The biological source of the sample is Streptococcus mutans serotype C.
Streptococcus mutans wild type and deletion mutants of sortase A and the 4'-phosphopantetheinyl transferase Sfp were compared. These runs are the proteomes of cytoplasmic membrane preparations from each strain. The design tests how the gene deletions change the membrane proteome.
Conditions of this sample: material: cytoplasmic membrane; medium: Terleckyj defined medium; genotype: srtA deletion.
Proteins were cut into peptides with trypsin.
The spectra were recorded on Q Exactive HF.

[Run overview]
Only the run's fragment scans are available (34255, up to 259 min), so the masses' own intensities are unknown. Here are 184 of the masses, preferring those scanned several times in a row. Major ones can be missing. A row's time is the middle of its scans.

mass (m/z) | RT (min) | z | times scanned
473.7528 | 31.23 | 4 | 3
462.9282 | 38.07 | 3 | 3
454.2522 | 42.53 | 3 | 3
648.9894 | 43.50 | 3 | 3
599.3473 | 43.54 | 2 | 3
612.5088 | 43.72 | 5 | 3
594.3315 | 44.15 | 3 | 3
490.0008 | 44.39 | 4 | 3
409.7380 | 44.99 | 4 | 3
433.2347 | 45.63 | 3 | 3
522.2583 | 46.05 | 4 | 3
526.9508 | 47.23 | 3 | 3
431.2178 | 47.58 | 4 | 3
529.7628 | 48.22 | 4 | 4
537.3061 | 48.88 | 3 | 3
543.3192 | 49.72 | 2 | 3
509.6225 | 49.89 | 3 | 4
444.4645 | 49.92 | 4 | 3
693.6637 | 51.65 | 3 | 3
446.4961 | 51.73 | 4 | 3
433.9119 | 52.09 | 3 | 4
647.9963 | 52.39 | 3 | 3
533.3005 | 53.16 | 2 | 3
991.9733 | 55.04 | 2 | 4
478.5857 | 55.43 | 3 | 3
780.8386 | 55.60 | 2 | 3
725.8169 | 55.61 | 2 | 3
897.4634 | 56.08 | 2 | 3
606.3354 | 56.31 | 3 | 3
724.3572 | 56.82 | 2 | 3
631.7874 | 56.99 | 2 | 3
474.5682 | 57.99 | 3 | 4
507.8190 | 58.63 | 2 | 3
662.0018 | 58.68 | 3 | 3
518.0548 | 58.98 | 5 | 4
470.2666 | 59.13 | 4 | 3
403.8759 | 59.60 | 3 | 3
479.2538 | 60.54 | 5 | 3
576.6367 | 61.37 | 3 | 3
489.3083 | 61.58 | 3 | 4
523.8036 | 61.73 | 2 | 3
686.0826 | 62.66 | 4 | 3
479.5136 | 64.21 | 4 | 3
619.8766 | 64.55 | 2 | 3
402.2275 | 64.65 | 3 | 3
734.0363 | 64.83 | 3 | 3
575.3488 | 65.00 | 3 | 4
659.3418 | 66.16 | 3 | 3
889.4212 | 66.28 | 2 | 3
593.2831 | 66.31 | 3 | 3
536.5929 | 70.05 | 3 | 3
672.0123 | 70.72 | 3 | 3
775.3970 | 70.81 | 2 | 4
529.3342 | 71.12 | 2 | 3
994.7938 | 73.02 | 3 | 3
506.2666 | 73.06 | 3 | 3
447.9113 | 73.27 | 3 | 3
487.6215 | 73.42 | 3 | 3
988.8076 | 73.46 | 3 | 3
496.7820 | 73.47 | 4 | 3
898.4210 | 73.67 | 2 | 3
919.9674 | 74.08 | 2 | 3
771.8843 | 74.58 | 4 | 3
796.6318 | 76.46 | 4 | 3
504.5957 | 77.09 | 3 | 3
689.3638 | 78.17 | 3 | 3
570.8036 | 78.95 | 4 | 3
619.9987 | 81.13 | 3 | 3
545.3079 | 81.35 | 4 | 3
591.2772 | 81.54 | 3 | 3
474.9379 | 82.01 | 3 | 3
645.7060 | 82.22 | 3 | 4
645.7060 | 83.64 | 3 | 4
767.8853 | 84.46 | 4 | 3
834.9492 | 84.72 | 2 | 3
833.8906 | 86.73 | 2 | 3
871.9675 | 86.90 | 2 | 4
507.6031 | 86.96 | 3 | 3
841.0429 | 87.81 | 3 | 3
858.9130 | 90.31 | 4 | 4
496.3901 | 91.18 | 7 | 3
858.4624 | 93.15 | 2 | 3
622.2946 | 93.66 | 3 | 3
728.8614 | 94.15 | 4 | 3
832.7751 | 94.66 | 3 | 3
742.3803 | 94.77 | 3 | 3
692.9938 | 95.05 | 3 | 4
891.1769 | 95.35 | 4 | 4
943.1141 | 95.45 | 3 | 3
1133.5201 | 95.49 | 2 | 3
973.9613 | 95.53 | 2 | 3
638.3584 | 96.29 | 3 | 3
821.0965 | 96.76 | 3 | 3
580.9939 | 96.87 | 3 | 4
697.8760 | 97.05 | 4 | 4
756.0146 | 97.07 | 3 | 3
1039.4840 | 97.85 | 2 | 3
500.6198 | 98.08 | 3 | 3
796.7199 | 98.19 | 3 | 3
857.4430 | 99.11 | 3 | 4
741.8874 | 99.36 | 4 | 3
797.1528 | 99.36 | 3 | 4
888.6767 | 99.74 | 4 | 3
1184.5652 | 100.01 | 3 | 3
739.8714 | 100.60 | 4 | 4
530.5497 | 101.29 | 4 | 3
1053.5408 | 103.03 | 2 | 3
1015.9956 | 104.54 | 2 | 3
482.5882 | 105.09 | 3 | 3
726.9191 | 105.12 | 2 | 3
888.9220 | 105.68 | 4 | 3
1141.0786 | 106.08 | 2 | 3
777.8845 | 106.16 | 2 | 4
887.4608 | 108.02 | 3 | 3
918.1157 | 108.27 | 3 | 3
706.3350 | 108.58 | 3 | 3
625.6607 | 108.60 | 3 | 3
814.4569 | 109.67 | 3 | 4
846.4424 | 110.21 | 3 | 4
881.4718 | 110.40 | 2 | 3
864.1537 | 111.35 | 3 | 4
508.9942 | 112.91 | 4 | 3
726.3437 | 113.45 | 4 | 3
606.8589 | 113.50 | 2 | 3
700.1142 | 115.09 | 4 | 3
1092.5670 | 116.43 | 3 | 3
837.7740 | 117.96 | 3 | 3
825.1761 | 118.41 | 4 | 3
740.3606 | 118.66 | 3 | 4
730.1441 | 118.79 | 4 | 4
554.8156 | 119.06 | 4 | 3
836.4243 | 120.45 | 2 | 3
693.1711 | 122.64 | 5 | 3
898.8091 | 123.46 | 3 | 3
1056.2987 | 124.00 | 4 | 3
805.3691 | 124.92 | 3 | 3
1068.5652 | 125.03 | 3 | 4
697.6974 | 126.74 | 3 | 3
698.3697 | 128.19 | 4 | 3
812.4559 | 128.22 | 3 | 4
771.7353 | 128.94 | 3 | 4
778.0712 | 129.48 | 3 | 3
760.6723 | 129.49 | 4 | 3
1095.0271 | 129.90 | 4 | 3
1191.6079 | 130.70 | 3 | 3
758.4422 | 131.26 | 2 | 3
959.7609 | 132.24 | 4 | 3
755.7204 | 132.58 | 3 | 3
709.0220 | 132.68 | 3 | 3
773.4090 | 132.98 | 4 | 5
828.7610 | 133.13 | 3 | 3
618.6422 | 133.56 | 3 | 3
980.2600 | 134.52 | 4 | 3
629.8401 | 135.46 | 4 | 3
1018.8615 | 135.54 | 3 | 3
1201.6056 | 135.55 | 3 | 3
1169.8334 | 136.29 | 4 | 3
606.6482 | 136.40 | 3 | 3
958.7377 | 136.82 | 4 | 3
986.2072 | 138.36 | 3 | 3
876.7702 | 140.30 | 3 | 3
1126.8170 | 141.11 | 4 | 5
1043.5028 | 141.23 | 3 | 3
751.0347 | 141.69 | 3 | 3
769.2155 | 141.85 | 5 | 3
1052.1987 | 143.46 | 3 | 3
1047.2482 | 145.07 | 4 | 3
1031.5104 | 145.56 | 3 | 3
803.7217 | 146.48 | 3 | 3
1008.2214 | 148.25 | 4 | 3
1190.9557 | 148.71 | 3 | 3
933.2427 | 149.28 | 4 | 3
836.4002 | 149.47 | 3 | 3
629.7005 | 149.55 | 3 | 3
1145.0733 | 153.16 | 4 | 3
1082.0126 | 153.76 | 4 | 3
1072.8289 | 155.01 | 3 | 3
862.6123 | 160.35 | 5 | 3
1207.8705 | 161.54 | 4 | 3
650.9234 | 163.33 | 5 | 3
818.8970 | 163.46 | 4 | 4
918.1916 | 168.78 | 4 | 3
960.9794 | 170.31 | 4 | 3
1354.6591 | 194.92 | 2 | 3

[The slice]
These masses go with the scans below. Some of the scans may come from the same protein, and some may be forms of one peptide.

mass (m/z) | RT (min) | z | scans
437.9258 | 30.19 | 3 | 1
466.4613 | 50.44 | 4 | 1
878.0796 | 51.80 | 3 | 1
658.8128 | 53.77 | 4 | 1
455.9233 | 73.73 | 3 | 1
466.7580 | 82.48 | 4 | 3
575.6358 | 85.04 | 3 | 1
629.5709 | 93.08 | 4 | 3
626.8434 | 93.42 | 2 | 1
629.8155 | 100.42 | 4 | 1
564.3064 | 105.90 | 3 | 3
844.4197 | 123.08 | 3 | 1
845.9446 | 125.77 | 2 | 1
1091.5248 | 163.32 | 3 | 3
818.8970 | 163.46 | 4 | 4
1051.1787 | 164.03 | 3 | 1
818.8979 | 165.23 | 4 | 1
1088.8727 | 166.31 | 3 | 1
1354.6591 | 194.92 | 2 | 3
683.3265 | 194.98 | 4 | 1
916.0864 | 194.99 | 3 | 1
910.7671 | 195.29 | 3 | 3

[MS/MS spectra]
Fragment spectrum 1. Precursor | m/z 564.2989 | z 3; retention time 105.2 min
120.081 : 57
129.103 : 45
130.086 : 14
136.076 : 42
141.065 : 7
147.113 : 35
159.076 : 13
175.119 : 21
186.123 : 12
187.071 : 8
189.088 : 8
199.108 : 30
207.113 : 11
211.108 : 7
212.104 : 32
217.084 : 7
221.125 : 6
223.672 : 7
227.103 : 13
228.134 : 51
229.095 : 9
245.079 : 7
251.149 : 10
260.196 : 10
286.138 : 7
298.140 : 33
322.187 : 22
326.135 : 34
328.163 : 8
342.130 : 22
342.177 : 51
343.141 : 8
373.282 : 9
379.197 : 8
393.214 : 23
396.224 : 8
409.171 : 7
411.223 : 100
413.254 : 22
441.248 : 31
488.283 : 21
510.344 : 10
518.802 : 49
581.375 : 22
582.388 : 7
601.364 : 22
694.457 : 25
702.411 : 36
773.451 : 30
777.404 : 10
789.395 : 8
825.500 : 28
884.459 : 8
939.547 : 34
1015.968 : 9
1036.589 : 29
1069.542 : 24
Proposed peptide: IN[-17.0265]DLTDPNMLAHLLK, 0.40
From: Glyceraldehyde-3-phosphate dehydrogenase (gapC, Q8DVV3), if the peptide is right
Annotation: 129.10 -> y1-H2O+, 130.09 -> y1-NH3+, 147.11 -> y1+, 211.11 -> b2+, 260.20 -> y2+, 298.14 -> a3+, 322.19 -> internal-LAH, 326.14 -> b3+, 343.14 -> internal-PNM, 373.28 -> y3+, 413.25 -> y7++, 510.34 -> y4+, 518.80 -> y9++, 581.38 -> y5+, 694.46 -> y6+, 789.40 -> y14++, 825.50 -> y7+, 939.55 -> y8+, 1036.59 -> y9+

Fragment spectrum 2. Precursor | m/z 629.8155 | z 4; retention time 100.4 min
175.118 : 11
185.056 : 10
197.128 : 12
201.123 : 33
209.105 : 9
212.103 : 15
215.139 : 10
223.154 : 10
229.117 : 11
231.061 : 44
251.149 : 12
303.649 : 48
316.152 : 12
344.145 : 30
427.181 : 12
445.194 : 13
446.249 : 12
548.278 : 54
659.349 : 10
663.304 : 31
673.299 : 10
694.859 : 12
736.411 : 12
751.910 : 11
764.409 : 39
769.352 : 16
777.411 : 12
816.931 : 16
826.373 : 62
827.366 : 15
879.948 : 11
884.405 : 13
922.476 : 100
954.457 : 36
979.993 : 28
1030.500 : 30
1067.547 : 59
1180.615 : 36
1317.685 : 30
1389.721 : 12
Proposed peptide: IN[+0.9840]DLTDPNMLAHLLKYDSTQGR, 0.98
From: Glyceraldehyde-3-phosphate dehydrogenase (gapC, Q8DVV3)
Annotation: 175.12 -> y1+, 197.13 -> internal-LT-H2O, 201.12 -> a2+, 209.11 -> internal-AH, 212.10 -> internal-PN, 215.14 -> internal-LT, 223.15 -> internal-HL-CO, 229.12 -> b2+, 231.06 -> internal-N[+0.9840]D, 251.15 -> internal-HL, 316.15 -> a3+, 344.15 -> b3+, 445.19 -> internal-N[+0.9840]DLT, 548.28 -> y5+, 659.35 -> y11++, 663.30 -> y6+, 673.30 -> b6+, 694.86 -> y12++, 816.93 -> y14++, 826.37 -> y7+, 884.41 -> b8+, 922.48 -> y16++, 954.46 -> y8+, 979.99 -> y17++, 1030.50 -> y18++, 1067.55 -> y9+, 1180.62 -> y10+, 1317.69 -> y11+

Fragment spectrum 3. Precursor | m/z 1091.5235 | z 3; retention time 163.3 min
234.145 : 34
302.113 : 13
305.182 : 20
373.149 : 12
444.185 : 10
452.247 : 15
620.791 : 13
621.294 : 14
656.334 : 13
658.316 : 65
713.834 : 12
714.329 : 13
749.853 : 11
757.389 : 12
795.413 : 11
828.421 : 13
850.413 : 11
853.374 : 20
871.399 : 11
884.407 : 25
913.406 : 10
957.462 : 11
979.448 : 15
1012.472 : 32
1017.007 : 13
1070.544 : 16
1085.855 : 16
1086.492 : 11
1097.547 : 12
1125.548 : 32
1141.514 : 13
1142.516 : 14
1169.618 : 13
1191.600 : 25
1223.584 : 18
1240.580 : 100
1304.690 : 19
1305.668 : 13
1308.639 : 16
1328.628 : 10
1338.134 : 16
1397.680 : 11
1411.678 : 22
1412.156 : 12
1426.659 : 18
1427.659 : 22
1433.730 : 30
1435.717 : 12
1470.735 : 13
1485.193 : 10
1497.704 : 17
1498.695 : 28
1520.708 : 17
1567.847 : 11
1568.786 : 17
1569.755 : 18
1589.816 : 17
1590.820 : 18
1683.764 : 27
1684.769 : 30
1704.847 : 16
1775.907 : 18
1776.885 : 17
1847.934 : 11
Proposed peptide: VSAERDPEQIDWAADGVEIVLEATGFFASK, carrying a sodium ion in place of a proton (+21.982 Da) at an undetermined site, 0.90
From: Glyceraldehyde-3-phosphate dehydrogenase (gapC, Q8DVV3)
Annotation: 234.15 -> y2+, 302.11 -> internal-DW, 305.18 -> y3+, 373.15 -> internal-DWA, 444.19 -> internal-DWAA, 452.25 -> y4+, 620.79 -> b11++, 621.29 -> b11++ isotope, 656.33 -> y6+, 658.32 -> b6+, 713.83 -> b12++, 714.33 -> b12++ isotope, 757.39 -> y7+, 795.41 -> y15++, 828.42 -> y8+, 884.41 -> b8+, 957.46 -> y9+, 1012.47 -> b9+, 1017.01 -> y19++, 1070.54 -> y10+, 1085.86 -> p-NH3+++, 1125.55 -> b10+, 1169.62 -> y11+, 1240.58 -> b11+, 1328.63 -> b25-H2O++, 1426.66 -> b12+, 1427.66 -> b12+ isotope, 1433.73 -> y13+, 1497.70 -> b13+, 1498.70 -> b13+ isotope, 1589.82 -> y15+, 1590.82 -> y15+ isotope, 1683.76 -> b15+, 1684.77 -> b15+ isotope, 1704.85 -> y16+, 1775.91 -> y17+

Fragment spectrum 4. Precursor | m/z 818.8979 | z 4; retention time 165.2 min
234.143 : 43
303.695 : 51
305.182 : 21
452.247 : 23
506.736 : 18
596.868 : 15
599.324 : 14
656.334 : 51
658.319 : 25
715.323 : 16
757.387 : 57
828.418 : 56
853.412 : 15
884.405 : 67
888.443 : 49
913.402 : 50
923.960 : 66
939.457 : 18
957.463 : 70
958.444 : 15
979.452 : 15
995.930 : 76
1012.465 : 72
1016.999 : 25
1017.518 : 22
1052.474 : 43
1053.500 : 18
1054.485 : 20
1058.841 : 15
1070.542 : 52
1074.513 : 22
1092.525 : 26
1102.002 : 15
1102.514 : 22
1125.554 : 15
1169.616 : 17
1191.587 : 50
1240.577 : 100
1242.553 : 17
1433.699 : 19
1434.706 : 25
The same neutral mass as scan 3, in a different charge state, but 2 min later. A modification may sit on another residue here, which would move the fragments between the two sites. Shared peaks include scan 3's y4+, y6+, y7+, y8+, y9+, y10+, y11+ and y19++.
Proposed peptide: VSAERDPEQIDWAADGVEIVLEATGFFASK plus a sodium ion in place of a proton (+21.982 Da), site not determined, 0.90
From: Glyceraldehyde-3-phosphate dehydrogenase (gapC, Q8DVV3)
Annotation: 234.14 -> y2+, 305.18 -> y3+, 452.25 -> y4+, 506.74 -> b9++, 599.32 -> y5+, 656.33 -> y6+, 658.32 -> b6+, 757.39 -> y7+, 828.42 -> y8+, 884.41 -> b8+, 888.44 -> y17++, 923.96 -> y18++, 939.46 -> y9-H2O+, 957.46 -> y9+, 995.93 -> b18++, 1012.47 -> b9+, 1017.00 -> y19++, 1052.47 -> b19++, 1070.54 -> y10+, 1074.51 -> y20++, 1102.00 -> b20++, 1125.55 -> b10+, 1169.62 -> y11+, 1240.58 -> b11+, 1434.71 -> y26-H2O++

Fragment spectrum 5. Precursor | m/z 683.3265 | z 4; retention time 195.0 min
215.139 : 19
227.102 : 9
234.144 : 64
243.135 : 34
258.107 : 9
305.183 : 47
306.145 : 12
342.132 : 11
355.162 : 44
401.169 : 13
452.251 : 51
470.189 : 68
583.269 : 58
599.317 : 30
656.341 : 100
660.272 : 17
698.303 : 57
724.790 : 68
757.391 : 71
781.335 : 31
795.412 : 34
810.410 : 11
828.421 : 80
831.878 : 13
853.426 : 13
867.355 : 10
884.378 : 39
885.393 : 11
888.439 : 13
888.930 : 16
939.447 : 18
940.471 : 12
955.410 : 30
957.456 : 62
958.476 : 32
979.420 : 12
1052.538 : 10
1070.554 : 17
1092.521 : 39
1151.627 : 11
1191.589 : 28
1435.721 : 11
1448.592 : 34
Relative to scan 3, this peptide measures about 542.27 Da lighter. Shared peaks include scan 3's y3+, y4+, y6+, y7+, y8+, y9+, y10+ and y15++. Moved by the same mass: that scan's b8+ to 342.13 (b3+ here), b9+ to 470.19 (b4+ here), b10+ to 583.27 (b5+ here), b11+ to 698.30 (b6+ here), b12+ to 884.38 (b7+ here).
Proposed peptide: DPEQIDWAADGVEIVLEATGFFASK with a sodium ion in place of a proton (+21.982 Da) (unlocalised), 0.90
From: Glyceraldehyde-3-phosphate dehydrogenase (gapC, Q8DVV3)
Annotation: 215.14 -> internal-LE-CO, 227.10 -> internal-PE, 234.14 -> y2+, 243.14 -> internal-LE, 258.11 -> internal-EQ, 305.18 -> y3+, 306.15 -> internal-TGF, 342.13 -> b3+, 355.16 -> internal-PEQ, 452.25 -> y4+, 470.19 -> b4+, 583.27 -> b5+, 599.32 -> y5+, 656.34 -> y6+, 698.30 -> b6+, 757.39 -> y7+, 795.41 -> y15++, 810.41 -> y8-H2O+, 828.42 -> y8+, 867.36 -> b7-NH3+, 884.38 -> b7+, 888.44 -> y17++, 939.45 -> y9-H2O+, 955.41 -> b8+, 957.46 -> y9+, 1052.54 -> y10-H2O+, 1070.55 -> y10+, 1151.63 -> y11-H2O+, 1448.59 -> b13+

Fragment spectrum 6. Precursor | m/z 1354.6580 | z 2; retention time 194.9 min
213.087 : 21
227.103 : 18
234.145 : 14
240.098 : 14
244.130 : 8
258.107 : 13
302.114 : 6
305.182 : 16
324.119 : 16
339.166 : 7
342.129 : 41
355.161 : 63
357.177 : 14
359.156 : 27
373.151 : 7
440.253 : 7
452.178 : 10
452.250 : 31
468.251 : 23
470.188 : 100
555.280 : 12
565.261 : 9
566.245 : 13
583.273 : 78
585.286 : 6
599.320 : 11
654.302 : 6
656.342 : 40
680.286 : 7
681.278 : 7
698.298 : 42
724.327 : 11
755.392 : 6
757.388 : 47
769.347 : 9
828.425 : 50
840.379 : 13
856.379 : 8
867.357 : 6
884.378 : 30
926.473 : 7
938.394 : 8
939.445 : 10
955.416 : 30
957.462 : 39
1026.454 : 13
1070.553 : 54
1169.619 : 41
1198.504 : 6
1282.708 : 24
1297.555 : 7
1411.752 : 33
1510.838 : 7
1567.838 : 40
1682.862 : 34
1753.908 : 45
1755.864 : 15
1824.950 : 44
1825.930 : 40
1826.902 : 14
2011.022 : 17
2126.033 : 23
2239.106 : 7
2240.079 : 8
Relative to scan 5, the neutral mass is about 21.98 Da lighter. Shared peaks include that scan's y3+, y4+, y5+, y6+, y7+, y8+, y9+ and y10+.
Proposed peptide: DPEQIDWAADGVEIVLEATGFFASK, 0.99
From: Glyceraldehyde-3-phosphate dehydrogenase (gapC, Q8DVV3)
Annotation: 213.09 -> b2+, 227.10 -> internal-PE, 234.15 -> y2+, 240.10 -> internal-EQ-H2O, 258.11 -> internal-EQ, 302.11 -> internal-DW, 305.18 -> y3+, 324.12 -> b3-H2O+, 342.13 -> b3+, 355.16 -> internal-PEQ, 357.18 -> internal-QID, 359.16 -> internal-EATG, 373.15 -> internal-DWA, 452.18 -> b4-H2O+, 452.25 -> y4+, 470.19 -> b4+, 555.28 -> a5+, 565.26 -> b5-H2O+, 566.25 -> b5-NH3+, 583.27 -> b5+, 599.32 -> y5+, 656.34 -> y6+, 680.29 -> b6-H2O+, 681.28 -> b6-NH3+, 698.30 -> b6+, 757.39 -> y7+, 769.35 -> internal-PEQIDW, 828.43 -> y8+, 856.38 -> a7+, 867.36 -> b7-NH3+, 884.38 -> b7+, 938.39 -> b8-NH3+, 955.42 -> b8+, 957.46 -> y9+, 1026.45 -> b9+, 1070.55 -> y10+, 1169.62 -> y11+, 1198.50 -> b11+, 1282.71 -> y12+, 1411.75 -> y13+, 1567.84 -> y15+, 1682.86 -> y16+, 1753.91 -> y17+, 1824.95 -> y18+, 2011.02 -> y19+, 2126.03 -> y20+

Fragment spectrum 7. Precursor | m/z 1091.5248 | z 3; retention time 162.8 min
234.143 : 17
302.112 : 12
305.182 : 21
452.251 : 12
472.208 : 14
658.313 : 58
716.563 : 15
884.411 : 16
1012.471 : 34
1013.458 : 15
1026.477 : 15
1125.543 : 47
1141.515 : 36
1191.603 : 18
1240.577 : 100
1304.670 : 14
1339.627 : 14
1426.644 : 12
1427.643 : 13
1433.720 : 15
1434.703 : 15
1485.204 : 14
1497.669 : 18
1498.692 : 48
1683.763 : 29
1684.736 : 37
Proposed peptide: VSAERDPEQIDWAADGVEIVLEATGFFASK with a sodium ion in place of a proton (+21.982 Da) (unlocalised), 0.40
From: Glyceraldehyde-3-phosphate dehydrogenase (gapC, Q8DVV3), if the peptide is right
Annotation: 234.14 -> y2+, 302.11 -> internal-DW, 305.18 -> y3+, 452.25 -> y4+, 658.31 -> b6+, 884.41 -> b8+, 1012.47 -> b9+, 1125.54 -> b10+, 1191.60 -> y11+, 1240.58 -> b11+, 1304.67 -> y12+, 1426.64 -> b12+, 1427.64 -> b12+ isotope, 1433.72 -> y13+, 1434.70 -> y26-H2O++, 1497.67 -> b13+, 1683.76 -> b15+

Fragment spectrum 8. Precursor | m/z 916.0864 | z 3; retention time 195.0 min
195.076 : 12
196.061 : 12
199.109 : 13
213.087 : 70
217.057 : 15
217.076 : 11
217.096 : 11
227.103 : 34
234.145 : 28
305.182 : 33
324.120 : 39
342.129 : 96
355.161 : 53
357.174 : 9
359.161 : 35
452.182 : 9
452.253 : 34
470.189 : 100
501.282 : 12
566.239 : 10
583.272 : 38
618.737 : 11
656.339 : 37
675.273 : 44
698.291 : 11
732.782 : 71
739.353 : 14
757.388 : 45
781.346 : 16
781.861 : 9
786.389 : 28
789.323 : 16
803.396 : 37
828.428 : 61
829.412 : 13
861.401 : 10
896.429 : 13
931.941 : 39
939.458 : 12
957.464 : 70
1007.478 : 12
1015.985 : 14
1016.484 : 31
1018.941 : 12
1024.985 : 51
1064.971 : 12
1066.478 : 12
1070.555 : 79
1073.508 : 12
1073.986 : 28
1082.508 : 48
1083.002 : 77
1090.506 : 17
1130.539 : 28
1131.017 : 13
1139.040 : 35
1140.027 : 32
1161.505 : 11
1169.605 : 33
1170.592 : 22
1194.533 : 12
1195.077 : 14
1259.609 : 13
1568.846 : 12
Compared with scan 6, this peptide measures about 37.94 Da heavier. Shared peaks include that scan's y3+, y4+, y6+, y7+, y8+, y9+, y10+ and y11+.
Proposed peptide: DPEQIDWAADGVEIVLEATGFFASK with a calcium ion in place of two protons (+37.947 Da) (unlocalised), 0.90
From: Glyceraldehyde-3-phosphate dehydrogenase (gapC, Q8DVV3)
Annotation: 195.08 -> b2-H2O+, 199.11 -> internal-PE-CO, 213.09 -> b2+, 227.10 -> internal-PE, 234.15 -> y2+, 305.18 -> y3+, 324.12 -> b3-H2O+, 342.13 -> b3+, 355.16 -> internal-PEQ, 357.17 -> internal-QID, 452.18 -> b4-H2O+, 452.25 -> y4+, 470.19 -> b4+, 566.24 -> b5-NH3+, 583.27 -> b5+, 656.34 -> y6+, 698.29 -> b6+, 757.39 -> y7+, 803.40 -> y15++, 828.43 -> y8+, 896.43 -> y17++, 931.94 -> y18++, 939.46 -> y9-H2O+, 957.46 -> y9+, 1015.99 -> y19-H2O++, 1016.48 -> y19-NH3++, 1024.99 -> y19++, 1070.56 -> y10+, 1073.51 -> y20-H2O++, 1073.99 -> y20-NH3++, 1082.51 -> y20++, 1083.00 -> y20++ isotope, 1130.54 -> y21-NH3++, 1139.04 -> y21++, 1169.61 -> y11+

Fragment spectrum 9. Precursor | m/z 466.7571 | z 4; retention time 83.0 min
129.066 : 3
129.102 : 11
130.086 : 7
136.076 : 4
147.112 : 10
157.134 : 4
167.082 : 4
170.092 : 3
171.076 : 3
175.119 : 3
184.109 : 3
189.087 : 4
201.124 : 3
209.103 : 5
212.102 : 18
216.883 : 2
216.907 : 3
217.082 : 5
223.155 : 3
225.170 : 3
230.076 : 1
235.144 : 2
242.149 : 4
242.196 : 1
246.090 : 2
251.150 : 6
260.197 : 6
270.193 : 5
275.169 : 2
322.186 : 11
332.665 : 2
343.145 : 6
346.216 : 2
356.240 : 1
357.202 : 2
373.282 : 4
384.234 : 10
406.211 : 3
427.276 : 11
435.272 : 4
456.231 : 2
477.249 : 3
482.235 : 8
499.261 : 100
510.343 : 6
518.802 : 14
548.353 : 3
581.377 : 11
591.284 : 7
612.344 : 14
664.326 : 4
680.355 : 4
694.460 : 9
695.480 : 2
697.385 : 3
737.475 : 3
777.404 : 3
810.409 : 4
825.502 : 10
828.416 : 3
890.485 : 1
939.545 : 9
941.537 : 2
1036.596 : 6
Proposed peptide: RINDLTDPNMLAHLLK, 0.99
From: Glyceraldehyde-3-phosphate dehydrogenase (gapC, Q8DVV3)
Annotation: 129.10 -> y1-H2O+, 130.09 -> y1-NH3+, 147.11 -> y1+, 184.11 -> b3-NH3++, 189.09 -> internal-TD-CO, 209.10 -> internal-AH, 212.10 -> internal-PN, 217.08 -> internal-TD, 223.16 -> internal-HL-CO, 230.08 -> internal-ND, 242.20 -> a2+, 246.09 -> internal-NM, 251.15 -> internal-HL, 260.20 -> y2+, 270.19 -> b2+, 322.19 -> internal-LAH, 343.15 -> internal-PNM, 356.24 -> a3+, 357.20 -> b6++, 373.28 -> y3+, 384.23 -> b3+, 435.27 -> internal-LAHL, 456.23 -> internal-PNML, 482.24 -> b4-NH3+, 499.26 -> b4+, 510.34 -> y4+, 518.80 -> y9++, 581.38 -> y5+, 612.34 -> b5+, 664.33 -> internal-PNMLAH, 694.46 -> y6+, 810.41 -> b7-H2O+, 825.50 -> y7+, 828.42 -> b7+, 939.55 -> y8+, 1036.60 -> y9+

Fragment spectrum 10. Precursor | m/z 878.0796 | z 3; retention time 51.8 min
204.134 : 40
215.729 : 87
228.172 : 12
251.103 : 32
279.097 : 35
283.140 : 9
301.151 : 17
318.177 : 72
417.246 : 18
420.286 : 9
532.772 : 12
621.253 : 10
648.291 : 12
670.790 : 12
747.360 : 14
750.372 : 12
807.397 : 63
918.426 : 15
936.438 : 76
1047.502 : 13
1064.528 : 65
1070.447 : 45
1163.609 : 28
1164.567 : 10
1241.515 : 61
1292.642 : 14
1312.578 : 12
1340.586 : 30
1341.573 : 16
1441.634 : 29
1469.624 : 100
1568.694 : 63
Proposed peptide: YDSTQGRFDGNVEVKEGGFEVNGK, 0.99
From: Glyceraldehyde-3-phosphate dehydrogenase (gapC, Q8DVV3)
Annotation: 204.13 -> y2+, 228.17 -> internal-VK, 251.10 -> a2+, 279.10 -> b2+, 301.15 -> y3-NH3+, 318.18 -> y3+, 417.25 -> y4+, 532.77 -> y10++, 621.25 -> b11++, 670.79 -> b12++, 750.37 -> y7+, 807.40 -> y8+, 918.43 -> y9-H2O+, 936.44 -> y9+, 1047.50 -> y10-NH3+, 1064.53 -> y10+, 1070.45 -> b9+, 1163.61 -> y11+, 1241.52 -> b11+, 1292.64 -> y12+, 1340.59 -> b12+, 1441.63 -> a13+, 1469.62 -> b13+, 1568.69 -> b14+

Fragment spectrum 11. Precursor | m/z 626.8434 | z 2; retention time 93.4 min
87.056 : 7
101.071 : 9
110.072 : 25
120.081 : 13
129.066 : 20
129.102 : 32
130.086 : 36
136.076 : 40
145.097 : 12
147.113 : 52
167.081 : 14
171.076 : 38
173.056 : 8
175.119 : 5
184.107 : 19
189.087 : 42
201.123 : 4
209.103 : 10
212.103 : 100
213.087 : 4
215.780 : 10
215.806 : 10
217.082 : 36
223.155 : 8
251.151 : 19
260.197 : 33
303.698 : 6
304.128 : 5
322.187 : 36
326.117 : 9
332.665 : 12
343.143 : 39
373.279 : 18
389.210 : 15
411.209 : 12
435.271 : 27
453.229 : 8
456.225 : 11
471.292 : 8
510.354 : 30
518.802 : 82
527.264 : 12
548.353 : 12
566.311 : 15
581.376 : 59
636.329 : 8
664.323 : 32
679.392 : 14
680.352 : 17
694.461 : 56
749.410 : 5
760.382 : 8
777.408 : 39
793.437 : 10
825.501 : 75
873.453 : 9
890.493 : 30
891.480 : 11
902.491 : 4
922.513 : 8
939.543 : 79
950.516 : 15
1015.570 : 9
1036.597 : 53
Against scan 9, this peptide measures about 611.33 Da lighter. Recurring here: scan 9's y2+, y3+, y5+, y6+, y7+, y8+, y9+ and y9++. Moved by the same mass: that scan's b7+ to 217.08 (b2+ here).
Proposed peptide: TDPNMLAHLLK, 0.99
From: Glyceraldehyde-3-phosphate dehydrogenase (gapC, Q8DVV3)
Annotation: 87.06 -> immonium N, 110.07 -> immonium H, 129.10 -> y1-H2O+, 130.09 -> y1-NH3+, 147.11 -> y1+, 184.11 -> internal-PN-CO, 189.09 -> a2+, 209.10 -> internal-AH, 212.10 -> internal-PN, 213.09 -> internal-DP, 217.08 -> b2+, 223.16 -> internal-HL-CO, 251.15 -> internal-HL, 260.20 -> y2+, 322.19 -> internal-LAH, 343.14 -> internal-PNM, 373.28 -> y3+, 435.27 -> internal-LAHL, 453.23 -> internal-MLAH, 456.23 -> internal-PNML, 518.80 -> y9++, 527.26 -> internal-PNMLA, 581.38 -> y5+, 664.32 -> internal-PNMLAH, 694.46 -> y6+, 825.50 -> y7+, 922.51 -> y8-NH3+, 939.54 -> y8+, 1036.60 -> y9+

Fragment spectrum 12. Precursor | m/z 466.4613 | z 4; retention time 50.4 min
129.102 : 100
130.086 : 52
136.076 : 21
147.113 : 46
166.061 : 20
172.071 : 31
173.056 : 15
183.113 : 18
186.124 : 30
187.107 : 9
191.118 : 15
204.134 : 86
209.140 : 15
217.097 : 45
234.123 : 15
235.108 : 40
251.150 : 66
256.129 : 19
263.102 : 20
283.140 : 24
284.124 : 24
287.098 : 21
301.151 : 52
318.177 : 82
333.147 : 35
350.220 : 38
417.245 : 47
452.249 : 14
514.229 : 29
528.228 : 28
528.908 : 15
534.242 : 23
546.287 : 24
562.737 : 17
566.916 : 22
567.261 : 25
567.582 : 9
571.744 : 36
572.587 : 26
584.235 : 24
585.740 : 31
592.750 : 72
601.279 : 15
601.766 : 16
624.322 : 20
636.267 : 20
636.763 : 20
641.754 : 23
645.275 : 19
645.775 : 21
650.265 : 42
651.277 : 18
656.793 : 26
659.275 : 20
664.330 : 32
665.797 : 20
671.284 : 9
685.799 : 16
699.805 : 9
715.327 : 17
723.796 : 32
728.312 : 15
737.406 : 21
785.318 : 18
Against scan 10, the neutral mass is about 769.40 Da lighter. The peaks in common include that scan's y2+, y3+ and y4+.
Proposed peptide: FDGNVEVKEGGFEVNGK with a calcium ion in place of two protons (+37.947 Da); the site is not settled, 0.90
From: Glyceraldehyde-3-phosphate dehydrogenase (gapC, Q8DVV3)
Annotation: 129.10 -> y1-H2O+, 130.09 -> y1-NH3+, 147.11 -> y1+, 186.12 -> y2-H2O+, 187.11 -> y2-NH3+, 204.13 -> y2+, 235.11 -> a2+, 263.10 -> b2+, 287.10 -> internal-DGN, 301.15 -> y3-NH3+, 318.18 -> y3+, 417.25 -> y4+, 534.24 -> y15+++, 546.29 -> y5+, 572.59 -> y16+++, 585.74 -> b11++, 601.28 -> y11++, 650.27 -> b12-H2O++, 656.79 -> y12-H2O++, 659.28 -> b12++, 665.80 -> y12++, 715.33 -> y13++, 723.80 -> b13++

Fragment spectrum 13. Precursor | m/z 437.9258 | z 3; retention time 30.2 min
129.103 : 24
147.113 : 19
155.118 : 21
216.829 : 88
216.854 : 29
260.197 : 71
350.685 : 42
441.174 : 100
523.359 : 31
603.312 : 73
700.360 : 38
Proposed peptide: KVVITAPGGNDIK, 0.90
From: Glyceraldehyde-3-phosphate dehydrogenase (gapC, Q8DVV3)
Annotation: 129.10 -> y1-H2O+, 147.11 -> y1+, 155.12 -> b3-H2O++, 260.20 -> y2+, 350.69 -> y7++, 441.17 -> internal-PGGND, 523.36 -> b5-H2O+, 603.31 -> y6+, 700.36 -> y7+

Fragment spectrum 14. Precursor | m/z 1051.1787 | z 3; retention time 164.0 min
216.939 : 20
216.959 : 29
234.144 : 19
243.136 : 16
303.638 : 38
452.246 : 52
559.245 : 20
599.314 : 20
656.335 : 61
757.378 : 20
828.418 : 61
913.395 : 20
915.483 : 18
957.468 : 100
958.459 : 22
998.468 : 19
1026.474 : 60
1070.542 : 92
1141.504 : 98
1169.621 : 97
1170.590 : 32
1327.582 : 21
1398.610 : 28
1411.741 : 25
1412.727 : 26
Compared with scan 6, this peptide measures about 443.21 Da heavier. Shared peaks include scan 6's y5+, y6+, y7+, y8+, y9+, y10+, y11+ and y13+. Moved by the same mass: that scan's b4+ to 913.40 (b8+ here), b5+ to 1026.47 (b9+ here), b6+ to 1141.50 (b10+ here), b7+ to 1327.58 (b11+ here), b8+ to 1398.61 (b12+ here).
Proposed peptide: SAERDPEQIDWAADGVEIVLEATGFFASK, 0.99
From: Glyceraldehyde-3-phosphate dehydrogenase (gapC, Q8DVV3)
Annotation: 234.14 -> y2+, 452.25 -> y4+, 559.25 -> b5+, 599.31 -> y5+, 656.34 -> y6+, 757.38 -> y7+, 828.42 -> y8+, 913.40 -> b8+, 957.47 -> y9+, 1026.47 -> b9+, 1070.54 -> y10+, 1141.50 -> b10+, 1169.62 -> y11+, 1327.58 -> b11+, 1398.61 -> b12+, 1411.74 -> y13+

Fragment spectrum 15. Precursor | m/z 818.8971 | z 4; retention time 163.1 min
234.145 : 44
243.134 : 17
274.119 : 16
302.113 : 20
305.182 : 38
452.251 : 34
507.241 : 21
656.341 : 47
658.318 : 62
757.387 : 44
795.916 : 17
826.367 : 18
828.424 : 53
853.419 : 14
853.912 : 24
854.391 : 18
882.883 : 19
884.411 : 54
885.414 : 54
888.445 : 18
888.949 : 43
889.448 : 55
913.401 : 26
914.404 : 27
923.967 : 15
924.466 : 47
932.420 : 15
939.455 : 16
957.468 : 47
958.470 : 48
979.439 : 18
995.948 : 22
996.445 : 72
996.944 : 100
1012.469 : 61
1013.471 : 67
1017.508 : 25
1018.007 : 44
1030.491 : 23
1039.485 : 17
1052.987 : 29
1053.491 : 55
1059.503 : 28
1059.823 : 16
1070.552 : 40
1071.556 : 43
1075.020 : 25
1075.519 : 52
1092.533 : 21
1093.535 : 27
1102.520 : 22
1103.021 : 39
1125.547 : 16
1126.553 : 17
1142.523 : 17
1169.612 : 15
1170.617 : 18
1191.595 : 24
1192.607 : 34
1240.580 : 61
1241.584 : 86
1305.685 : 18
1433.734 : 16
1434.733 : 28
Proposed peptide: unidentified

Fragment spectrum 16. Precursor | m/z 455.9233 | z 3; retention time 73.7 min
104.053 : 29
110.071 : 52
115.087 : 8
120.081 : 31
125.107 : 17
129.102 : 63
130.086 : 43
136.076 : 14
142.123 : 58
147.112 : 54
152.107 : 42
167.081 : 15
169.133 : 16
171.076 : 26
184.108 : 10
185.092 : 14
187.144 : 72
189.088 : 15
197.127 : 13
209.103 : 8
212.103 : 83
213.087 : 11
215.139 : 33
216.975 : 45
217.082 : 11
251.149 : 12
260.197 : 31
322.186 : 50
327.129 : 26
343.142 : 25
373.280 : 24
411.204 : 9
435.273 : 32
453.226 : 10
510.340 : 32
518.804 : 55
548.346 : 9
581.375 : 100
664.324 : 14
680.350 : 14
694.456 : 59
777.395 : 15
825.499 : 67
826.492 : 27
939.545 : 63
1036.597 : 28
Compared with scan 11, this peptide measures about 113.08 Da heavier. Recurring here: that scan's y2+, y3+, y5+, y6+, y7+, y8+, y9+ and y9++.
Proposed peptide: LTDPNMLAHLLK, 0.99
From: Glyceraldehyde-3-phosphate dehydrogenase (gapC, Q8DVV3)
Annotation: 104.05 -> immonium M, 110.07 -> immonium H, 129.10 -> y1-H2O+, 130.09 -> y1-NH3+, 147.11 -> y1+, 184.11 -> internal-PN-CO, 185.09 -> internal-DP-CO, 187.14 -> y3++, 189.09 -> internal-TD-CO, 197.13 -> b2-H2O+, 209.10 -> internal-AH, 212.10 -> internal-PN, 213.09 -> internal-DP, 215.14 -> b2+, 217.08 -> internal-TD, 251.15 -> internal-HL, 260.20 -> y2+, 322.19 -> internal-LAH, 327.13 -> internal-DPN, 343.14 -> internal-PNM, 373.28 -> y3+, 435.27 -> internal-LAHL, 453.23 -> internal-MLAH, 510.34 -> y4+, 518.80 -> y9++, 581.38 -> y5+, 664.32 -> internal-PNMLAH, 694.46 -> y6+, 825.50 -> y7+, 939.55 -> y8+, 1036.60 -> y9+

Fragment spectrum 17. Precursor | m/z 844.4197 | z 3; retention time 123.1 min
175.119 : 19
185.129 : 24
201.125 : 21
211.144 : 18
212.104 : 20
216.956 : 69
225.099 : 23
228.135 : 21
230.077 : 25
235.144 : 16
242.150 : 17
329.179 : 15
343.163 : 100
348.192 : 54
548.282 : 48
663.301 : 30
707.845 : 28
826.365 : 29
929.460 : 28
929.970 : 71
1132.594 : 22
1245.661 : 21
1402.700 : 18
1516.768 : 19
Compared with scan 2, the neutral mass is about 15.00 Da heavier. Shared peaks include that scan's y1+, y5+, y6+ and y7+.
Proposed peptide: INDLTDPNM[+15.9949]LAHLLKYDSTQGR, 0.90
From: Glyceraldehyde-3-phosphate dehydrogenase (gapC, Q8DVV3)
Annotation: 175.12 -> y1+, 228.14 -> b2+, 343.16 -> b3+, 548.28 -> y5+, 663.30 -> y6+, 826.37 -> y7+

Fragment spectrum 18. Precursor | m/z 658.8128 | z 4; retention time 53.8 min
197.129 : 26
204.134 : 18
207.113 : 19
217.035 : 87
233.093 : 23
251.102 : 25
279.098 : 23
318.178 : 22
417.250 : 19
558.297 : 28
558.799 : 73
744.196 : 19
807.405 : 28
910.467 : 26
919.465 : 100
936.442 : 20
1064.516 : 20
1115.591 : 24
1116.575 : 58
The same neutral mass as scan 10, at another charge, but 2 min later. Shared peaks include scan 10's b2+, y2+, y3+, y4+, y8+, y9+ and y10+.
Proposed peptide: YDSTQGRFDGNVEVKEGGFEVNGK, 0.90
From: Glyceraldehyde-3-phosphate dehydrogenase (gapC, Q8DVV3)
Annotation: 204.13 -> y2+, 251.10 -> a2+, 279.10 -> b2+, 318.18 -> y3+, 417.25 -> y4+, 807.41 -> y8+, 936.44 -> y9+, 1064.52 -> y10+

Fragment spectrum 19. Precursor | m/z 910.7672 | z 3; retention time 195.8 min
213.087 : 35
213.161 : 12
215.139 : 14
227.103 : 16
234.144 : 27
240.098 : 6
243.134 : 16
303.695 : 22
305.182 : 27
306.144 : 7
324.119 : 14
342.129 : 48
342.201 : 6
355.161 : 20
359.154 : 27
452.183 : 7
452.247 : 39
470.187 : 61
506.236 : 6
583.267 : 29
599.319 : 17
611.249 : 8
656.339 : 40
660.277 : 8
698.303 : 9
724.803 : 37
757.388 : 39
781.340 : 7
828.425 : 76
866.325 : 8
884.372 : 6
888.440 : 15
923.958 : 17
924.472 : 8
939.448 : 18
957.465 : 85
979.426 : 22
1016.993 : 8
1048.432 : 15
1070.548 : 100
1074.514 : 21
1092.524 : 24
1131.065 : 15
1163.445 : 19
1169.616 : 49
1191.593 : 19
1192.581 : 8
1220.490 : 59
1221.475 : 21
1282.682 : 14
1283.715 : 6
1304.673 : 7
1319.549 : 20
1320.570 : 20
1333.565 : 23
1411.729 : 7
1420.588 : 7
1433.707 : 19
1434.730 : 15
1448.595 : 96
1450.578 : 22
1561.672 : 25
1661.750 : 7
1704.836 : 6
The same neutral mass as scan 5, in a different charge state. A modification may sit on another residue here, which would move the fragments between the two sites. Recurring here: scan 5's y4+, y5+, y6+, y7+, y8+, y9+, y10+ and y17++.
Proposed peptide: DPEQIDWAADGVEIVLEATGFFASK and a sodium ion in place of a proton (+21.982 Da), position not fixed by the fragments, 0.90
From: Glyceraldehyde-3-phosphate dehydrogenase (gapC, Q8DVV3)
Annotation: 213.09 -> b2+, 213.16 -> internal-IV, 215.14 -> internal-EI-CO, 227.10 -> internal-PE, 234.14 -> y2+, 243.13 -> internal-EI, 305.18 -> y3+, 306.14 -> internal-TGF, 324.12 -> b3-H2O+, 342.13 -> b3+, 342.20 -> internal-VEI, 355.16 -> internal-PEQ, 359.15 -> internal-EATG, 452.18 -> b4-H2O+, 452.25 -> y4+, 470.19 -> b4+, 583.27 -> b5+, 599.32 -> y5+, 656.34 -> y6+, 698.30 -> b6+, 757.39 -> y7+, 828.43 -> y8+, 884.37 -> b7+, 888.44 -> y17++, 923.96 -> y18++, 939.45 -> y9-H2O+, 957.47 -> y9+, 1016.99 -> y19++, 1070.55 -> y10+, 1074.51 -> y20++, 1131.07 -> y21++, 1163.45 -> b10+, 1169.62 -> y11+, 1220.49 -> b11+, 1282.68 -> y12+, 1319.55 -> b12+, 1411.73 -> y13+, 1420.59 -> a13+, 1448.60 -> b13+, 1561.67 -> b14+, 1704.84 -> y16+

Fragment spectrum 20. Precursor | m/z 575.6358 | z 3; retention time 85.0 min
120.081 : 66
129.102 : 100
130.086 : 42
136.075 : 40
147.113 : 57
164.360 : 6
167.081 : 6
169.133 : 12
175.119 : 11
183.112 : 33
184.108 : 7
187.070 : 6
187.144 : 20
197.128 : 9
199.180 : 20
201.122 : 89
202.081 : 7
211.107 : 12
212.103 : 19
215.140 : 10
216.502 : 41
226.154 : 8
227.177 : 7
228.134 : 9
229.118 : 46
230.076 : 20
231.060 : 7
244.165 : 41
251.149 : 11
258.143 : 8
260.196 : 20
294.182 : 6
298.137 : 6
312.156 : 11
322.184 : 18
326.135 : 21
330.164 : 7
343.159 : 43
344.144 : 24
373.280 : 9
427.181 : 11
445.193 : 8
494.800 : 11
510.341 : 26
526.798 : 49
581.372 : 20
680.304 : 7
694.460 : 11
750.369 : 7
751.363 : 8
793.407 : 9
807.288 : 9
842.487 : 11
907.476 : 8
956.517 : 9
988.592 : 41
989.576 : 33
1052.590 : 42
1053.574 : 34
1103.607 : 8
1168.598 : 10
Proposed peptide: IN[+0.9840]DLTDPNM[+15.9949]LAHLLK, 0.35; INDLTDPNM[+15.9949]LAHLLK picked at isotope +1, 0.35; INDLTDPN[+0.9840]M[+15.9949]LAHLLK, 0.10
From: Glyceraldehyde-3-phosphate dehydrogenase (gapC, Q8DVV3), if the peptide is right
Annotation (best match): 129.10 -> y1-H2O+, 130.09 -> y1-NH3+, 147.11 -> y1+, 187.14 -> y3++, 201.12 -> a2+, 211.11 -> b2-H2O+, 229.12 -> b2+, 260.20 -> y2+, 312.16 -> internal-DLT-H2O, 322.18 -> internal-LAH, 326.14 -> b3-H2O+, 330.16 -> internal-DLT, 344.14 -> b3+, 373.28 -> y3+, 445.19 -> internal-N[+0.9840]DLT, 494.80 -> y9-CH4SO++, 510.34 -> y4+, 526.80 -> y9++, 581.37 -> y5+, 694.46 -> y6+, 988.59 -> y9-CH4SO+, 1052.59 -> y9+

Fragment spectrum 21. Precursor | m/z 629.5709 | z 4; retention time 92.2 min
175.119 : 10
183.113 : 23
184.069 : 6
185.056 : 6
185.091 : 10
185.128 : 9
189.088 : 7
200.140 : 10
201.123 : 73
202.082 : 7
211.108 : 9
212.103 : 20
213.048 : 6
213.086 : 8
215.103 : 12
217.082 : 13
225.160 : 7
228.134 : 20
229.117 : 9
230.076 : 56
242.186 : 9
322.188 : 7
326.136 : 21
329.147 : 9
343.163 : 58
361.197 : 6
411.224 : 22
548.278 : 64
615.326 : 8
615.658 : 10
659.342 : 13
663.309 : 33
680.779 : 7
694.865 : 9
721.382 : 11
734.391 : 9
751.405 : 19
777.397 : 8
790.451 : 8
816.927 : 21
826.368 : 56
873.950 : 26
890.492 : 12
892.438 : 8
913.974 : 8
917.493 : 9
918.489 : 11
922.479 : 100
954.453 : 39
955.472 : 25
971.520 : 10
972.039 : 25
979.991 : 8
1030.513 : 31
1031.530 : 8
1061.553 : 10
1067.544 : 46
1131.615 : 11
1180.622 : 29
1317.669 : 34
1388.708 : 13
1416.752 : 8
Against scan 2, the neutral mass is about 0.98 Da lighter. Recurring here: scan 2's y10+, y11+, y11++, y12++, y14++, y16++, y17++ and y18++. Moved by the same mass: that scan's b2+ to 228.13, b3+ to 343.16.
Proposed peptide: INDLTDPNMLAHLLKYDSTQGR, 0.99
From: Glyceraldehyde-3-phosphate dehydrogenase (gapC, Q8DVV3)
Annotation: 175.12 -> y1+, 185.09 -> internal-DP-CO, 185.13 -> internal-LA, 189.09 -> internal-ST, 200.14 -> a2+, 201.12 -> internal-DL-CO, 202.08 -> internal-ND-CO, 211.11 -> b2-NH3+, 212.10 -> internal-PN, 213.09 -> internal-DP, 217.08 -> internal-TD, 228.13 -> b2+, 229.12 -> internal-DL, 230.08 -> internal-ND, 242.19 -> internal-LK, 322.19 -> internal-LAH, 326.14 -> b3-NH3+, 343.16 -> b3+, 548.28 -> y5+, 615.33 -> y16+++, 615.66 -> y16+++ isotope, 659.34 -> y11++, 663.31 -> y6+, 694.87 -> y12++, 751.41 -> y13++, 816.93 -> y14++, 826.37 -> y7+, 873.95 -> y15++, 913.97 -> y16-NH3++, 922.48 -> y16++, 954.45 -> y8+, 979.99 -> y17++, 1030.51 -> y18++, 1067.54 -> y9+, 1180.62 -> y10+, 1317.67 -> y11+, 1388.71 -> y12+

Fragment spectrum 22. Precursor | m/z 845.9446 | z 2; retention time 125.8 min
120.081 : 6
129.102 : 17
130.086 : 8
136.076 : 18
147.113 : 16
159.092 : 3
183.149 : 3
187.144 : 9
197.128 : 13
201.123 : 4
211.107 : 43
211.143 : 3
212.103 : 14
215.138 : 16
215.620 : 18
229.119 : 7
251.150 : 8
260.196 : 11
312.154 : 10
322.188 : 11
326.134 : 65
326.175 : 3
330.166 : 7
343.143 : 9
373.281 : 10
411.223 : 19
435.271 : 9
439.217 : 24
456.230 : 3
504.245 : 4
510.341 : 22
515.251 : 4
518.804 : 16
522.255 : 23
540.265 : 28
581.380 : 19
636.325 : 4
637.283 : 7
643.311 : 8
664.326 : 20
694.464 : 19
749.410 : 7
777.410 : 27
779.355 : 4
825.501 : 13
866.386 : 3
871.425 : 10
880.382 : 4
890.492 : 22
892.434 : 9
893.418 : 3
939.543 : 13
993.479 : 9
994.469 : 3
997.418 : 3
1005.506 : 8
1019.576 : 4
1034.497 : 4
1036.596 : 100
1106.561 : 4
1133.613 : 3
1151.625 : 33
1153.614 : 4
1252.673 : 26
Relative to scan 9, this peptide measures about 173.12 Da lighter. The peaks in common include scan 9's y3+, y4+, y5+, y6+, y7+, y8+, y9+ and y9++. Shifted by that mass: scan 9's b3+ to 211.11 (b2+ here), b4+ to 326.13 (b3+ here), b5+ to 439.22 (b4+ here).
Proposed peptide: IN[-17.0265]DLTDPNMLAHLLK, 0.75
From: Glyceraldehyde-3-phosphate dehydrogenase (gapC, Q8DVV3), if the peptide is right
Annotation: 129.10 -> y1-H2O+, 130.09 -> y1-NH3+, 147.11 -> y1+, 187.14 -> internal-LT-CO, 197.13 -> internal-LT-H2O, 201.12 -> internal-DL-CO, 211.11 -> b2+, 212.10 -> internal-PN, 215.14 -> internal-LT, 229.12 -> internal-DL, 251.15 -> internal-HL, 260.20 -> y2+, 312.15 -> internal-DLT-H2O, 322.19 -> internal-LAH, 326.13 -> b3+, 330.17 -> internal-DLT, 343.14 -> internal-PNM, 373.28 -> y3+, 411.22 -> a4+, 435.27 -> internal-LAHL, 439.22 -> b4+, 456.23 -> internal-PNML, 510.34 -> y4+, 518.80 -> y9++, 522.26 -> b5-H2O+, 540.27 -> b5+, 581.38 -> y5+, 637.28 -> b6-H2O+, 664.33 -> internal-PNMLAH, 694.46 -> y6+, 825.50 -> y7+, 866.39 -> b8+, 939.54 -> y8+, 997.42 -> b9+, 1019.58 -> y9-NH3+, 1036.60 -> y9+, 1133.61 -> y10-H2O+, 1151.63 -> y10+, 1252.67 -> y11+

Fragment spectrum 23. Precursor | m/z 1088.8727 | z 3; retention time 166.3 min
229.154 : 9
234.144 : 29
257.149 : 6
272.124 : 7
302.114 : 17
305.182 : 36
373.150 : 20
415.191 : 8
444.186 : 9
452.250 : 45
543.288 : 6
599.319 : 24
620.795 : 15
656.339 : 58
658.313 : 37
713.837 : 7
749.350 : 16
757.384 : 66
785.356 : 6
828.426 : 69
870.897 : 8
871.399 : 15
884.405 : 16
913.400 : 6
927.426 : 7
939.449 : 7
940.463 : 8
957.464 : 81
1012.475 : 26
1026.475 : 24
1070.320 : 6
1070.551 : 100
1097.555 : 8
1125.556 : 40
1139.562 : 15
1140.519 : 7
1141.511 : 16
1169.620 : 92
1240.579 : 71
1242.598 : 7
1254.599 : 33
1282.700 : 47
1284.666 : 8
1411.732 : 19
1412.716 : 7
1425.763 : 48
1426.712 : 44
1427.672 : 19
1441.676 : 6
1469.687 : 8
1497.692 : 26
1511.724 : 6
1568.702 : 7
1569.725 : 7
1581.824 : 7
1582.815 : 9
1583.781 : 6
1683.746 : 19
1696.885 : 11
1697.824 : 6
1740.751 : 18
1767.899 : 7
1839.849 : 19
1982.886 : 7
Against scan 3, this peptide measures about 7.95 Da lighter. Shared peaks include that scan's y3+, y4+, y6+, y7+, y8+, y9+, y10+ and y11+. Moved by the same mass: scan 3's y13+ to 1425.76, y16+ to 1696.89.
Proposed peptide: VSAERDPEQIDWAADGVE[+14.0157]IVLEATGFFASK, 0.90
From: Glyceraldehyde-3-phosphate dehydrogenase (gapC, Q8DVV3)
Annotation: 229.15 -> internal-E[+14.0157]I-CO, 234.14 -> y2+, 257.15 -> internal-E[+14.0157]I, 272.12 -> internal-DGV, 302.11 -> internal-DW, 305.18 -> y3+, 373.15 -> internal-DWA, 444.19 -> internal-DWAA, 452.25 -> y4+, 543.29 -> b5+, 599.32 -> y5+, 620.80 -> b11++, 656.34 -> y6+, 658.31 -> b6+, 713.84 -> b12++, 749.35 -> b13++, 757.38 -> y7+, 828.43 -> y8+, 870.90 -> b16++, 871.40 -> b16++ isotope, 884.41 -> b8+, 939.45 -> y9-H2O+, 957.46 -> y9+, 1012.48 -> b9+, 1070.55 -> y10+, 1097.56 -> a10+, 1125.56 -> b10+, 1169.62 -> y11+, 1240.58 -> b11+, 1254.60 -> b23++, 1282.70 -> y12+, 1425.76 -> y13+, 1497.69 -> b13+, 1581.82 -> y15+, 1582.82 -> y15+ isotope, 1683.75 -> b15+, 1696.89 -> y16+, 1740.75 -> b16+, 1767.90 -> y17+, 1839.85 -> b17+, 1982.89 -> b18+

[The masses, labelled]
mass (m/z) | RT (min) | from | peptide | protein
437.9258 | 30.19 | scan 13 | KVVITAPGGNDIK | gapC
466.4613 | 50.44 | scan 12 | FDGNVEVKEGGFEVNGK plus a calcium ion in place of two protons (+37.947 Da), site not determined | gapC
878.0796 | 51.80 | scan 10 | YDSTQGRFDGNVEVKEGGFEVNGK | gapC
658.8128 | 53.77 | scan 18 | YDSTQGRFDGNVEVKEGGFEVNGK | gapC
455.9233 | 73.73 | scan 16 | LTDPNMLAHLLK | gapC
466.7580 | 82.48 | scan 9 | RINDLTDPNMLAHLLK | gapC
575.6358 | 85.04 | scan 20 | IN[+0.9840]DLTDPNM[+15.9949]LAHLLK (only a guess) | gapC, if the peptide is right
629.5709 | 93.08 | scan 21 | INDLTDPNMLAHLLKYDSTQGR | gapC
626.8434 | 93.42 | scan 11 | TDPNMLAHLLK | gapC
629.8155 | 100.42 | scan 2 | IN[+0.9840]DLTDPNMLAHLLKYDSTQGR | gapC
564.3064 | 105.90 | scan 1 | IN[-17.0265]DLTDPNMLAHLLK (only a guess) | gapC, if the peptide is right
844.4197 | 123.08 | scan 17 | INDLTDPNM[+15.9949]LAHLLKYDSTQGR | gapC
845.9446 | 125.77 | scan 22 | IN[-17.0265]DLTDPNMLAHLLK (uncertain) | gapC, if the peptide is right
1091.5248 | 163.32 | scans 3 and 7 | VSAERDPEQIDWAADGVEIVLEATGFFASK, carrying a sodium ion in place of a proton (+21.982 Da) at an undetermined site | gapC
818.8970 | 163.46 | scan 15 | unlabelled | -
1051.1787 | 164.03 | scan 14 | SAERDPEQIDWAADGVEIVLEATGFFASK | gapC
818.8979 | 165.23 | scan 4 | VSAERDPEQIDWAADGVEIVLEATGFFASK + a sodium ion in place of a proton (+21.982 Da) (site open) | gapC
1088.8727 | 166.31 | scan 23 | VSAERDPEQIDWAADGVE[+14.0157]IVLEATGFFASK | gapC
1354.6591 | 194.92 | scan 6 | DPEQIDWAADGVEIVLEATGFFASK | gapC
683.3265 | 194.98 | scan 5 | DPEQIDWAADGVEIVLEATGFFASK with a sodium ion in place of a proton (+21.982 Da) (unlocalised) | gapC
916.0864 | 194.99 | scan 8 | DPEQIDWAADGVEIVLEATGFFASK with a calcium ion in place of two protons (+37.947 Da); the site is not settled | gapC
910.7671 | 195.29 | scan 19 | DPEQIDWAADGVEIVLEATGFFASK with a sodium ion in place of a proton (+21.982 Da) (unlocalised) | gapC

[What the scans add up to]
- Scans 2, 3, 4, 5, 6, 8, 9, 10, 11, 12, 13, 14, 16, 17, 18, 19, 21 and 23: 10 peptides of Glyceraldehyde-3-phosphate dehydrogenase (gapC, Q8DVV3). These scans cover residues 31-70, 74-103 and 118-130 of its 337 residues. Scans 1, 7, 20 and 22 may belong here too.